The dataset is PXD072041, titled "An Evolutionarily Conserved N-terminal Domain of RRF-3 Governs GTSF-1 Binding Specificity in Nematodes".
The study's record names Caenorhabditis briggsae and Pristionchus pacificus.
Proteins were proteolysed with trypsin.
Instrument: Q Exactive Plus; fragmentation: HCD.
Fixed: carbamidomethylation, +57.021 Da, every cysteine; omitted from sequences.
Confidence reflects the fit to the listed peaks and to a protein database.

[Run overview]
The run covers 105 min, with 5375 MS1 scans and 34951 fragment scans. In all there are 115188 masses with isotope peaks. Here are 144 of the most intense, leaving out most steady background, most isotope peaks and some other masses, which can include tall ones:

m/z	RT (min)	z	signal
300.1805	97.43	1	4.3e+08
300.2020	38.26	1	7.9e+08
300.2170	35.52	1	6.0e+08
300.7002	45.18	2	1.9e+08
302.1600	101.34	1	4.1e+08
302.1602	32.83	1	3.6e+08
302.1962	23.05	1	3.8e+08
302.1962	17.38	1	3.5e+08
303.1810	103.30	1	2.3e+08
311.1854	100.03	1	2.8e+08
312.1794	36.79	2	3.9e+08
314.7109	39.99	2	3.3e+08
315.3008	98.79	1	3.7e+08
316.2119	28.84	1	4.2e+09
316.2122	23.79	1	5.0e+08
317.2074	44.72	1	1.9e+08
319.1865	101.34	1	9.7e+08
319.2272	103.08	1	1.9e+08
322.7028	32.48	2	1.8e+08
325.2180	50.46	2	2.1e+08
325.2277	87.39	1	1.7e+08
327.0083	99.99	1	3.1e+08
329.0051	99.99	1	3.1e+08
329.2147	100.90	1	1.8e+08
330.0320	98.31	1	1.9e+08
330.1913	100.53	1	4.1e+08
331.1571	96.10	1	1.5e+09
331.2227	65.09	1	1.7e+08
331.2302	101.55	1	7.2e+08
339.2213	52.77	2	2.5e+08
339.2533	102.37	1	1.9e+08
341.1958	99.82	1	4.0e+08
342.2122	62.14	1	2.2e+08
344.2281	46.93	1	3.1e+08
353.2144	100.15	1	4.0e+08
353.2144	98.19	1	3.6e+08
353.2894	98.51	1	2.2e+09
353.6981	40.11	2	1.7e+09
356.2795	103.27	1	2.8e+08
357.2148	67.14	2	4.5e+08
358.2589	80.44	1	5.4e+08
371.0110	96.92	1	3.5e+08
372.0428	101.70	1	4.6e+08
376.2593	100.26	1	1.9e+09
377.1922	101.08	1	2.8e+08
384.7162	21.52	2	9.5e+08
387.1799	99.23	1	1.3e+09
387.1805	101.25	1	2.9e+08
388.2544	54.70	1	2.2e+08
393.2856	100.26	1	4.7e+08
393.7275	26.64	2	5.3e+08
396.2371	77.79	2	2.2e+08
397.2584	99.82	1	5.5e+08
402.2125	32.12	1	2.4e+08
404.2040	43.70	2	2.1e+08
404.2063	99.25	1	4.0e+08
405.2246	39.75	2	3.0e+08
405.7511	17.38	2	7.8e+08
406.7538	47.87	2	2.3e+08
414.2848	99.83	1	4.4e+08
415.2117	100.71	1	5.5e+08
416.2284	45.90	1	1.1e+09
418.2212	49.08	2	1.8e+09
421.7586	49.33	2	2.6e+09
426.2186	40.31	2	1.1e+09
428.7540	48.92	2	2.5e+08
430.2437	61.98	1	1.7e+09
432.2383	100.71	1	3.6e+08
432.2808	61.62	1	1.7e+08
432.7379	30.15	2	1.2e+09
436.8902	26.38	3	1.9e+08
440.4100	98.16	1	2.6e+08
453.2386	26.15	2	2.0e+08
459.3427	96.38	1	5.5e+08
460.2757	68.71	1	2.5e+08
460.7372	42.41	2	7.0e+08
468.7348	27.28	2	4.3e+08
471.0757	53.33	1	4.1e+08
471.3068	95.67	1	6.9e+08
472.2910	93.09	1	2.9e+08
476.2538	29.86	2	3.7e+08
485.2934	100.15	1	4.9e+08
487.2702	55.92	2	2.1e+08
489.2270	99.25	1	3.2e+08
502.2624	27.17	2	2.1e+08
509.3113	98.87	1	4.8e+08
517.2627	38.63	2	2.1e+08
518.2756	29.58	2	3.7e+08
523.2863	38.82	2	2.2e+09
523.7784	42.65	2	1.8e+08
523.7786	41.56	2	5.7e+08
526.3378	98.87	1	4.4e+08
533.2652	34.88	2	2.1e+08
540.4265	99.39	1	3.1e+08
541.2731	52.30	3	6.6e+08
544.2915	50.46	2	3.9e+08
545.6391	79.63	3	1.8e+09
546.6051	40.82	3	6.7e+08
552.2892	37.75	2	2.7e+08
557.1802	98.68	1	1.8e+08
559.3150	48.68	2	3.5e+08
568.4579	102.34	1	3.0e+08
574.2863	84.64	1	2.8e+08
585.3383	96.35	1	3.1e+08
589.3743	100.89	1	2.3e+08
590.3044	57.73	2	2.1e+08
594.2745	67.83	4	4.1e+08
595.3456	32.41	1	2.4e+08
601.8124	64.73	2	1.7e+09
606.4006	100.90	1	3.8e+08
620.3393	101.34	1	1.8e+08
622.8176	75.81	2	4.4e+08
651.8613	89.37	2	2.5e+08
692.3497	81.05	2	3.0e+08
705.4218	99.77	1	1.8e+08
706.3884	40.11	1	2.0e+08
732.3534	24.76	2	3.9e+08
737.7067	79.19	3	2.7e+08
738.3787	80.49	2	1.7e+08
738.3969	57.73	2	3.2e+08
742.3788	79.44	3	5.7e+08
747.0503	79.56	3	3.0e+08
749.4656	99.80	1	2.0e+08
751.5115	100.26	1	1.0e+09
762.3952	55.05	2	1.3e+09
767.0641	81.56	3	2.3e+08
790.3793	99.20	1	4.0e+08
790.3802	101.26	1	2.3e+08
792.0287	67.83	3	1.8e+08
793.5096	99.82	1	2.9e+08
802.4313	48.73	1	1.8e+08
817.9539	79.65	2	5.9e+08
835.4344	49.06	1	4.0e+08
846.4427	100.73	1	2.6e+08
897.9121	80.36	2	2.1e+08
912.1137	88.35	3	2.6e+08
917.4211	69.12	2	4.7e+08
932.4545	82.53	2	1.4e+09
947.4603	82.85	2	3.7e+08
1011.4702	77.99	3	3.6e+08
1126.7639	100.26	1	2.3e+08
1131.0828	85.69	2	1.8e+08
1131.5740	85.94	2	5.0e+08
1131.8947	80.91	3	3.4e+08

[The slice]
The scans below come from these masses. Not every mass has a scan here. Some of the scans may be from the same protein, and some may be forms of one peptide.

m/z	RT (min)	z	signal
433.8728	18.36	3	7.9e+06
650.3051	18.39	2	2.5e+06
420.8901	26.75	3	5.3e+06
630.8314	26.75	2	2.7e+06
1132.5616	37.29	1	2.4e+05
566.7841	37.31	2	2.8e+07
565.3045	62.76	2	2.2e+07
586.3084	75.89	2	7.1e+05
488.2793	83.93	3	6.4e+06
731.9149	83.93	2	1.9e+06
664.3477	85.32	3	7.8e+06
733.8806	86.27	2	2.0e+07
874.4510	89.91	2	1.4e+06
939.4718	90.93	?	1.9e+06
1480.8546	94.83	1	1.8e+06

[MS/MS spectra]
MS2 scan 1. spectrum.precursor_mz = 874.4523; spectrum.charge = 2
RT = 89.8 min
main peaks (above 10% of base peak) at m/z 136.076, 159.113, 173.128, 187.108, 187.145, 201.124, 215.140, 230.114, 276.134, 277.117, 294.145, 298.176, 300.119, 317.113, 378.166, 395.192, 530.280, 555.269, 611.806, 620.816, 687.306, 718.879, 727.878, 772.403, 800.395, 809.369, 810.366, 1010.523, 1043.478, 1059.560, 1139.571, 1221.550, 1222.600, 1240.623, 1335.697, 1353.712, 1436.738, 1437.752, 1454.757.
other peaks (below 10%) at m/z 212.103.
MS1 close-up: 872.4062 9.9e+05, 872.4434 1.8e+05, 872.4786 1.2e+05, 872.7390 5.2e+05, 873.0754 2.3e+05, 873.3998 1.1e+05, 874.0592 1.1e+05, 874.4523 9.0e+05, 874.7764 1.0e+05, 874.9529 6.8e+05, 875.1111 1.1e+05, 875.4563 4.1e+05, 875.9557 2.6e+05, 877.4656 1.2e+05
Interpretation: ISADYHLPLETITQF (prob. 99%)
From: Uncharacterized protein (WBGene00277695, A0A2A6BJQ7, Pristionchus pacificus)
Peaks accounted for: 294.145 = y2 | 395.192 = y3 | 201.124 = b2 | 687.306 = b6 | 800.395 = b7 | 1010.523 = b9 | 1139.571 = b10 | 1240.623 = b11 | 620.816 = b11++ | 1353.712 = b12 | 1454.757 = b13 | 727.878 = b13++ | 276.134 = y2-H2O | 277.117 = y2-NH3 | 378.166 = y3-NH3 | 1222.600 = b11-H2O | 611.806 = b11-H2O++ | 1335.697 = b12-H2O | 1436.738 = b13-H2O | 718.879 = b13-H2O++ | 173.128 = a2 | 772.403 = a7 | 187.145 = internal-TI-CO | 212.103 = internal-TQ-H2O | 215.140 = internal-TI | 230.114 = internal-TQ | 136.076 = immonium Y | 1437.752 = b13-H2O isotope

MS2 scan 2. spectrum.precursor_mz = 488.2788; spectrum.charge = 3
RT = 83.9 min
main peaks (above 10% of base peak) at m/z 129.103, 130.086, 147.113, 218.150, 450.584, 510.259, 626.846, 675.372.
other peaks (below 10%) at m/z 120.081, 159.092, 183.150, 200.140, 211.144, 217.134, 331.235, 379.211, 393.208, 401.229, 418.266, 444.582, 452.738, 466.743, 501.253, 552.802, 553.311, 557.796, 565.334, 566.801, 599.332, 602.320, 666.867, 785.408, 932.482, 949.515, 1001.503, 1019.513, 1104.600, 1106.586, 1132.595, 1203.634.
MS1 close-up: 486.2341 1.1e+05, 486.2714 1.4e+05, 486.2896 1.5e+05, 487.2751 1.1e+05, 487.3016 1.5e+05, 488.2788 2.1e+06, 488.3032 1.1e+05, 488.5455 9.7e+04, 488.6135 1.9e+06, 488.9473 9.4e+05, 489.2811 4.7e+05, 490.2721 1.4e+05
Interpretation: LPFRPTWFSLAK (prob. 99%)
From: Uncharacterized protein (WBGene00277695, A0A2A6BJQ7, Pristionchus pacificus)
Peaks accounted for: 147.113 = y1 | 218.150 = y2 | 331.235 = y3 | 418.266 = y4 | 565.334 = y5 | 949.515 = y8 | 553.311 = y9++ | 626.846 = y10++ | 675.372 = y11++ | 450.584 = y11+++ | 211.144 = b2 | 1132.595 = b9 | 566.801 = b9++ | 129.103 = y1-H2O | 130.086 = y1-NH3 | 200.140 = y2-H2O | 932.482 = y8-NH3 | 466.743 = y8-NH3++ | 557.796 = b9-H2O++ | 183.150 = a2 | 1104.600 = a9 | 401.229 = internal-PFR | 599.332 = internal-PFRPT | 785.408 = internal-PFRPTW | 120.081 = immonium F | 159.092 = immonium W

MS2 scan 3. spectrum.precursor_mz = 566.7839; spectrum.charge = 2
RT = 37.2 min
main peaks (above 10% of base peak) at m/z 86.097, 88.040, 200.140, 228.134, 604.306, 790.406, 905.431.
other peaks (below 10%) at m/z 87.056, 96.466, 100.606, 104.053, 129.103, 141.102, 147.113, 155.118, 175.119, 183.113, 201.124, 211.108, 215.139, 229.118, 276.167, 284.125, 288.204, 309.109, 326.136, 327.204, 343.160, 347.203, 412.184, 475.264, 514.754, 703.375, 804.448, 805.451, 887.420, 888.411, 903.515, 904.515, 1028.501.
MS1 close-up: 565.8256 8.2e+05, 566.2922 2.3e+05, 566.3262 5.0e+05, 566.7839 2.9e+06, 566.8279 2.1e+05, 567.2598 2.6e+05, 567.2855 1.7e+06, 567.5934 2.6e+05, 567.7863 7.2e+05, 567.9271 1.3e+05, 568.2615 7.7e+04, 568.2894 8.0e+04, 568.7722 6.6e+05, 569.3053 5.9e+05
Interpretation: NIDSVEQATR (prob. 99%)
From: Uncharacterized protein (WBGene00277695, A0A2A6BJQ7, Pristionchus pacificus)
Peaks accounted for: 175.119 = y1 | 276.167 = y2 | 347.203 = y3 | 475.264 = y4 | 604.306 = y5 | 703.375 = y6 | 790.406 = y7 | 905.431 = y8 | 228.134 = b2 | 343.160 = b3 | 887.420 = y8-H2O | 888.411 = y8-NH3 | 211.108 = b2-NH3 | 326.136 = b3-NH3 | 412.184 = b4-H2O | 87.056 = a1 | 200.140 = a2 | 201.124 = internal-ID-CO | 229.118 = internal-ID | 86.097 = immonium L/I | 88.040 = immonium D

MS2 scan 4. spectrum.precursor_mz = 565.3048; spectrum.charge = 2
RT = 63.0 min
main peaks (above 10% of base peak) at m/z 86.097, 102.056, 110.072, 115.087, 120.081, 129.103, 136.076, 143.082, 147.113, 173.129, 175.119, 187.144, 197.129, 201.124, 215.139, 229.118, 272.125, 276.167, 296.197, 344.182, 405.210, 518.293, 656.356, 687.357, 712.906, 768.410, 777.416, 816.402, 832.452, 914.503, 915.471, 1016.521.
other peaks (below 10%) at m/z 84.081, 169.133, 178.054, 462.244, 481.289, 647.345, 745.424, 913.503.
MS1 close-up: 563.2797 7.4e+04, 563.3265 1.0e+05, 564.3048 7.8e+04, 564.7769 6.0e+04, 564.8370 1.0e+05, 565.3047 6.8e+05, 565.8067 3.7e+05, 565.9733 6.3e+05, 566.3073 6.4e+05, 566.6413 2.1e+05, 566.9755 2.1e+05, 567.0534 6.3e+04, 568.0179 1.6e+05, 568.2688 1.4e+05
Interpretation: LTVEPQTWR (prob. 99%)
From: Uncharacterized protein (WBGene00277695, A0A2A6BJQ7, Pristionchus pacificus)
Peaks accounted for: 175.119 = y1 | 462.244 = y3 | 687.357 = y5 | 344.182 = y5++ | 816.402 = y6 | 915.471 = y7 | 1016.521 = y8 | 215.139 = b2 | 197.129 = b2-H2O | 296.197 = b3-H2O | 187.144 = a2 | 173.129 = internal-TV-CO | 201.124 = internal-TV | 229.118 = internal-VE | 86.097 = immonium L/I | 102.056 = immonium E
Probably co-isolated: AAELGAHTLSGAVIETR/3 at m/z 565.97, with 143.082 = b2 | 272.125 = b3 | 276.167 = y2 | 405.210 = y3 | 518.293 = y4 | 745.424 = y7 | 832.452 = y8

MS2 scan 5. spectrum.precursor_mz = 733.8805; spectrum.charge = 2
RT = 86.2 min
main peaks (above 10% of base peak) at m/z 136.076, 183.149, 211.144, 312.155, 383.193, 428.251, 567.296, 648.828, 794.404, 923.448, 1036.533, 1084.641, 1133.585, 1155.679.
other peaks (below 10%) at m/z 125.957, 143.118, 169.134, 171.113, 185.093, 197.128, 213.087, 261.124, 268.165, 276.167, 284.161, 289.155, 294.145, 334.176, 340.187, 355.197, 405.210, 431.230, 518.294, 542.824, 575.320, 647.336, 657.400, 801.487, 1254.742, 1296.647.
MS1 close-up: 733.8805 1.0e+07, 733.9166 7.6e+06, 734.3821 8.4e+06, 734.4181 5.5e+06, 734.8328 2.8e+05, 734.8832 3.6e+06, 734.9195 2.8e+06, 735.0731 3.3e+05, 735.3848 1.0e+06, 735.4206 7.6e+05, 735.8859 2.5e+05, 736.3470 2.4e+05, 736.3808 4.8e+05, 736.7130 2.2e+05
Interpretation: GLYPLEFEIETR (prob. 99%)
From: Uncharacterized protein (WBGene00277695, A0A2A6BJQ7, Pristionchus pacificus)
Peaks accounted for: 276.167 = y2 | 405.210 = y3 | 518.294 = y4 | 647.336 = y5 | 794.404 = y6 | 923.448 = y7 | 1036.533 = y8 | 1133.585 = y9 | 567.296 = y9++ | 1296.647 = y10 | 648.828 = y10++ | 171.113 = b2 | 334.176 = b3 | 431.230 = b4 | 143.118 = a2 | 183.149 = internal-PL-CO | 211.144 = internal-PL | 261.124 = internal-YP | 340.187 = internal-PLE | 136.076 = immonium Y

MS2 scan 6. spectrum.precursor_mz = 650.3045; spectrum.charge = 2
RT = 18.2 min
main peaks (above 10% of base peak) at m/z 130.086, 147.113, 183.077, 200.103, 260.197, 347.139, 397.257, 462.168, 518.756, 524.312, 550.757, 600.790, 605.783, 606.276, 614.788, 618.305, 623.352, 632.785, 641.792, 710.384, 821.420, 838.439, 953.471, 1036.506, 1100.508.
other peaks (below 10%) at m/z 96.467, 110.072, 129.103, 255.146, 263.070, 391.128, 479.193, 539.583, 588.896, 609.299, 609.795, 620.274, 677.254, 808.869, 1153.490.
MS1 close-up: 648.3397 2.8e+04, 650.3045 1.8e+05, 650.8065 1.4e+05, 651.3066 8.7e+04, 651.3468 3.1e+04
Interpretation: AQM(+15.99)DQSPEHIK (prob. 99%)
From: Uncharacterized protein (WBGene00277695, A0A2A6BJQ7, Pristionchus pacificus)
Peaks accounted for: 147.113 = y1 | 260.197 = y2 | 397.257 = y3 | 623.352 = y5 | 710.384 = y6 | 838.439 = y7 | 953.471 = y8 | 1100.508 = y9 | 550.757 = y9++ | 614.788 = y10++ | 200.103 = b2 | 347.139 = b3 | 462.168 = b4 | 677.254 = b6 | 1153.490 = b10 | 129.103 = y1-H2O | 130.086 = y1-NH3 | 821.420 = y7-NH3 | 1036.506 = y9-CH4SO | 518.756 = y9-CH4SO++ | 605.783 = y10-H2O++ | 606.276 = y10-NH3++ | 183.077 = b2-NH3 | 618.305 = p-CH4SO++ | 641.792 = p-NH3++ | 263.070 = internal-M(+15.99)D | 391.128 = internal-QM(+15.99)D | 110.072 = immonium H

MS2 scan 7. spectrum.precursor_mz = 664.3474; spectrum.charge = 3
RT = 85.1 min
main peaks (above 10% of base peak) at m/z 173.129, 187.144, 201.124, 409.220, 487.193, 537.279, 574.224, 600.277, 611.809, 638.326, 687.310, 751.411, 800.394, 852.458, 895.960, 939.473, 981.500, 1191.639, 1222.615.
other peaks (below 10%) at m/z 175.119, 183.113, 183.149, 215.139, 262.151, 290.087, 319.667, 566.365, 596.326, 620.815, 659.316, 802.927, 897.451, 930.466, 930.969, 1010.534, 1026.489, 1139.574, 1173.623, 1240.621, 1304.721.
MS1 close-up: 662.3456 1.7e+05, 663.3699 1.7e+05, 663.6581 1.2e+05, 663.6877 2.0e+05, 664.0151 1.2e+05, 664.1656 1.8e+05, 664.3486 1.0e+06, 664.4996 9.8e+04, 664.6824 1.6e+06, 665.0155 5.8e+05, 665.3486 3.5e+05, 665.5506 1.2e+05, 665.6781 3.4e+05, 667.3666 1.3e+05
Relative to scan 1, this peptide measures about 243.13 Da heavier. Shared peaks include scan 1's b2, b6, b7, b9, b10, b11 and b11++. Moved by the same mass: that scan's y2 to 537.279 (y4 here), y3 to 638.326 (y5 here).
Interpretation: ISADYHLPLETITQFSR (prob. 99%)
From: Uncharacterized protein (WBGene00277695, A0A2A6BJQ7, Pristionchus pacificus)
Peaks accounted for: 175.119 = y1 | 262.151 = y2 | 409.220 = y3 | 537.279 = y4 | 638.326 = y5 | 319.667 = y5++ | 751.411 = y6 | 852.458 = y7 | 981.500 = y8 | 1191.639 = y10 | 596.326 = y10++ | 1304.721 = y11 | 802.927 = y13++ | 895.960 = y15++ | 939.473 = y16++ | 201.124 = b2 | 687.310 = b6 | 800.394 = b7 | 897.451 = b8 | 1010.534 = b9 | 1139.574 = b10 | 1240.621 = b11 | 620.815 = b11++ | 1173.623 = y10-H2O | 930.466 = y16-H2O++ | 930.969 = y16-NH3++ | 183.113 = b2-H2O | 1222.615 = b11-H2O | 611.809 = b11-H2O++ | 173.129 = a2 | 659.316 = a6 | 187.144 = internal-TI-CO | 215.139 = internal-TI | 487.193 = internal-ADYH

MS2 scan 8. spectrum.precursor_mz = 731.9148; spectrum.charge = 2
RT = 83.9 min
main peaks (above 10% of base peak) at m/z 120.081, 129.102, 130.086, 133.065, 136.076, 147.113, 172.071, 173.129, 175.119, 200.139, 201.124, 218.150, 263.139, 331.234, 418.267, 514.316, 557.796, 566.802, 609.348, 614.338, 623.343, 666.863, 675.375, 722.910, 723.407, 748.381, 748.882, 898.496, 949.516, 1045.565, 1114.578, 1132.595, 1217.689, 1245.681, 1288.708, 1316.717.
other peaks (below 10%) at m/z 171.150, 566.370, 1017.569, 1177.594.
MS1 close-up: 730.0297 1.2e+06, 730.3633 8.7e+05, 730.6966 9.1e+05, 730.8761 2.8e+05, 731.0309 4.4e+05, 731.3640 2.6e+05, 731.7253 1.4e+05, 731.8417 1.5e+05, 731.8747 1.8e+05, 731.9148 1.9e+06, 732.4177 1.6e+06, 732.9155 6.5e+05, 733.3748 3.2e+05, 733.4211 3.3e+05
Same neutral mass as scan 2, at another charge and at about the same time. The peaks in common include scan 2's b9, b9++, y1, y2, y3, y4, y8 and y11++.
Interpretation: LPFRPTWFSLAK (prob. 99%)
From: Uncharacterized protein (WBGene00277695, A0A2A6BJQ7, Pristionchus pacificus)
Peaks accounted for: 147.113 = y1 | 218.150 = y2 | 331.234 = y3 | 418.267 = y4 | 949.516 = y8 | 675.375 = y11++ | 514.316 = b4 | 898.496 = b7 | 1045.565 = b8 | 1132.595 = b9 | 566.802 = b9++ | 1245.681 = b10 | 623.343 = b10++ | 1316.717 = b11 | 129.102 = y1-H2O | 130.086 = y1-NH3 | 200.139 = y2-H2O | 201.124 = y2-NH3 | 666.863 = y11-NH3++ | 1114.578 = b9-H2O | 557.796 = b9-H2O++ | 614.338 = b10-H2O++ | 1017.569 = a8 | 1217.689 = a10 | 722.910 = p-H2O++ | 723.407 = p-NH3++ | 120.081 = immonium F

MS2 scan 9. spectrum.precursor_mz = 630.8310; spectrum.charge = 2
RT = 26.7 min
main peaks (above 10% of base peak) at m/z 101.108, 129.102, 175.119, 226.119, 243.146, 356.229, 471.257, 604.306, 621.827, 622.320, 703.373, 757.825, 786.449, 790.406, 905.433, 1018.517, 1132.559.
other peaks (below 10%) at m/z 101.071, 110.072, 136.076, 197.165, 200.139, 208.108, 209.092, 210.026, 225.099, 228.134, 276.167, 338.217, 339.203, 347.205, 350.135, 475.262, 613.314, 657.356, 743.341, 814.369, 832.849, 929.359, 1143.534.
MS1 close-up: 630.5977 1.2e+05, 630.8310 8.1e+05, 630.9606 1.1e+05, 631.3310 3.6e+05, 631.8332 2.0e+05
Against scan 3, this peptide measures about 128.09 Da heavier. Shared peaks include scan 3's y1, y2, y3, y4, y5, y6, y7 and y8. Shifted by that mass: that scan's b2 to 356.229 (b3 here), b3 to 471.257 (b4 here).
Interpretation: KNIDSVEQATR (prob. 99%)
From: Uncharacterized protein (WBGene00277695, A0A2A6BJQ7, Pristionchus pacificus)
Peaks accounted for: 175.119 = y1 | 276.167 = y2 | 347.205 = y3 | 475.262 = y4 | 604.306 = y5 | 703.373 = y6 | 790.406 = y7 | 905.433 = y8 | 1018.517 = y9 | 1132.559 = y10 | 243.146 = b2 | 356.229 = b3 | 471.257 = b4 | 657.356 = b6 | 226.119 = b2-NH3 | 338.217 = b3-H2O | 339.203 = b3-NH3 | 101.108 = a1 | 621.827 = p-H2O++ | 622.320 = p-NH3++ | 200.139 = internal-NI-CO | 228.134 = internal-NI | 101.071 = immonium Q

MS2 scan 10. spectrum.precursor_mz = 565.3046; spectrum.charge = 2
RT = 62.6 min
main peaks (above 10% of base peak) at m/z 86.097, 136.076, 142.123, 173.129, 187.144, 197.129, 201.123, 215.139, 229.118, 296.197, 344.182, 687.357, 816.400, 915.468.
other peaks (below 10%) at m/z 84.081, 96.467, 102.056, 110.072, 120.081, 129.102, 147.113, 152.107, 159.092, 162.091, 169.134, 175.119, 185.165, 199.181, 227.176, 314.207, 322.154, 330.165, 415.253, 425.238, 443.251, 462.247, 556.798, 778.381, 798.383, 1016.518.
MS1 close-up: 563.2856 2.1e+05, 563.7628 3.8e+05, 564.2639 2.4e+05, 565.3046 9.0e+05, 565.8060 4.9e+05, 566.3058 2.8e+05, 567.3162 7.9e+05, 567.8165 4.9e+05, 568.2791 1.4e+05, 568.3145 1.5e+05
The same precursor as scan 4 and at about the same time. The peaks in common include that scan's b2, y1, y3, y5, y5++, y6, y7 and y8.
Interpretation: LTVEPQTWR (prob. 99%)
From: Uncharacterized protein (WBGene00277695, A0A2A6BJQ7, Pristionchus pacificus)
Peaks accounted for: 175.119 = y1 | 462.247 = y3 | 687.357 = y5 | 344.182 = y5++ | 816.400 = y6 | 915.468 = y7 | 1016.518 = y8 | 215.139 = b2 | 314.207 = b3 | 443.251 = b4 | 798.383 = y6-H2O | 197.129 = b2-H2O | 296.197 = b3-H2O | 425.238 = b4-H2O | 187.144 = a2 | 415.253 = a4 | 173.129 = internal-TV-CO | 201.123 = internal-TV | 229.118 = internal-VE | 330.165 = internal-TVE | 86.097 = immonium L/I | 102.056 = immonium E | 159.092 = immonium W

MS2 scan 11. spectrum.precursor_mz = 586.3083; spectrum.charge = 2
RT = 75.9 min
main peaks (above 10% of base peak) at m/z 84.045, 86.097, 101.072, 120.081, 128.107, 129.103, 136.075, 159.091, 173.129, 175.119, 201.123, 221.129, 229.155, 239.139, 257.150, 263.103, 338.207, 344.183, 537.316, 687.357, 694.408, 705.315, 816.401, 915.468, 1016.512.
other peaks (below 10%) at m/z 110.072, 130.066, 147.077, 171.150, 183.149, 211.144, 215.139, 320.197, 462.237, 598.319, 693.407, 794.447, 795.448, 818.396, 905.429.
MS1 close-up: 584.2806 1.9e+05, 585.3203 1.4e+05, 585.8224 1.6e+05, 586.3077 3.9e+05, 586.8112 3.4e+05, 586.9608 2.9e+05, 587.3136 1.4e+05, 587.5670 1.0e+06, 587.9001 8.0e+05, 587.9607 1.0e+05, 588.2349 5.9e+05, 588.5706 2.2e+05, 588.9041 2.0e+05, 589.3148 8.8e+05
Compared with scan 4, this peptide measures about 42.01 Da heavier. The peaks in common include scan 4's y1, y5, y5++, y6, y7 and y8. Shifted by that mass: scan 4's b2 to 257.150.
Interpretation: (+42.01)-LTVEPQTWR (prob. 85%)
From: Uncharacterized protein (WBGene00277695, A0A2A6BJQ7, Pristionchus pacificus)
Peaks accounted for: 175.119 = y1 | 687.357 = y5 | 344.183 = y5++ | 816.401 = y6 | 915.468 = y7 | 1016.512 = y8 | 257.150 = b2 | 239.139 = b2-H2O | 338.207 = b3-H2O | 128.107 = a1 | 229.155 = a2 | 173.129 = internal-TV-CO | 201.123 = internal-TV | 84.045 = immonium E-H2O | 86.097 = immonium L/I | 101.072 = immonium Q | 159.091 = immonium W

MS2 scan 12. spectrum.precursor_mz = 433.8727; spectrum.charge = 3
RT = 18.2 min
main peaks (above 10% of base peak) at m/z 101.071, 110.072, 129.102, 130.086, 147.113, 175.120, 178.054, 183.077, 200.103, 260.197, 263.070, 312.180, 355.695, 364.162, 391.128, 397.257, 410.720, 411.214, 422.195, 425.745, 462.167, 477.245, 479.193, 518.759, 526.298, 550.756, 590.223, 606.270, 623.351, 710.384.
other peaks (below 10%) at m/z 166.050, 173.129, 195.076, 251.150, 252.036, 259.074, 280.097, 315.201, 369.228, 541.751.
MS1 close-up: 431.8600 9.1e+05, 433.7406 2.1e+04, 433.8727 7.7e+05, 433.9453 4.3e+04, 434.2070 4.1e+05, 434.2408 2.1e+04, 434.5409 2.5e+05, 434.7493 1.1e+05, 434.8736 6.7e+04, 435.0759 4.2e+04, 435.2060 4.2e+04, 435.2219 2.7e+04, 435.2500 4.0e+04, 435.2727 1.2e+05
The same neutral mass as scan 6, in a different charge state and at about the same time. Recurring here: that scan's b2, b4, y1, y2, y3, y5, y6 and y9++.
Interpretation: AQM(+15.99)DQSPEHIK (prob. 99%)
From: Uncharacterized protein (WBGene00277695, A0A2A6BJQ7, Pristionchus pacificus)
Peaks accounted for: 147.113 = y1 | 260.197 = y2 | 397.257 = y3 | 526.298 = y4 | 623.351 = y5 | 312.180 = y5++ | 710.384 = y6 | 355.695 = y6++ | 550.756 = y9++ | 200.103 = b2 | 462.167 = b4 | 590.223 = b5 | 129.102 = y1-H2O | 130.086 = y1-NH3 | 410.720 = y7-H2O++ | 411.214 = y7-NH3++ | 518.759 = y9-CH4SO++ | 541.751 = y9-H2O++ | 606.270 = y10-NH3++ | 183.077 = b2-NH3 | 251.150 = internal-HI | 263.070 = internal-M(+15.99)D | 364.162 = internal-PEH | 391.128 = internal-QM(+15.99)D | 477.245 = internal-PEHI | 101.071 = immonium Q | 110.072 = immonium H

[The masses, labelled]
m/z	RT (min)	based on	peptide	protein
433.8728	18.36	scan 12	AQM(+15.99)DQSPEHIK	Uncharacterized protein (A0A2A6BJQ7)
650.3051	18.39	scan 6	AQM(+15.99)DQSPEHIK	Uncharacterized protein (A0A2A6BJQ7)
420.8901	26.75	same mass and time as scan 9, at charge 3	KNIDSVEQATR	Uncharacterized protein (A0A2A6BJQ7)
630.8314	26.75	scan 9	KNIDSVEQATR	Uncharacterized protein (A0A2A6BJQ7)
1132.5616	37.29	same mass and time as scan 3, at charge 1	NIDSVEQATR	Uncharacterized protein (A0A2A6BJQ7)
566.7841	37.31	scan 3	NIDSVEQATR	Uncharacterized protein (A0A2A6BJQ7)
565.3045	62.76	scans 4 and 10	LTVEPQTWR	Uncharacterized protein (A0A2A6BJQ7)
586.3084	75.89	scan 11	(+42.01)-LTVEPQTWR	Uncharacterized protein (A0A2A6BJQ7)
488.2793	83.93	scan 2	LPFRPTWFSLAK	Uncharacterized protein (A0A2A6BJQ7)
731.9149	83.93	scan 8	LPFRPTWFSLAK	Uncharacterized protein (A0A2A6BJQ7)
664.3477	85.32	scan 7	ISADYHLPLETITQFSR	Uncharacterized protein (A0A2A6BJQ7)
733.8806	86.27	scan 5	GLYPLEFEIETR	Uncharacterized protein (A0A2A6BJQ7)
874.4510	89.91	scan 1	ISADYHLPLETITQF	Uncharacterized protein (A0A2A6BJQ7)
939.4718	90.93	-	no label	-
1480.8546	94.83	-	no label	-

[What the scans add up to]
- Scans 1, 2, 3, 4, 5, 6, 7, 8, 9, 10, 11 and 12: 8 peptides of Uncharacterized protein (WBGene00277695, A0A2A6BJQ7, Pristionchus pacificus). These scans cover residues 1222-1232, 1241-1251, 1257-1273, 1280-1291, 1305-1313 and 1333-1344 of its 1660 residues.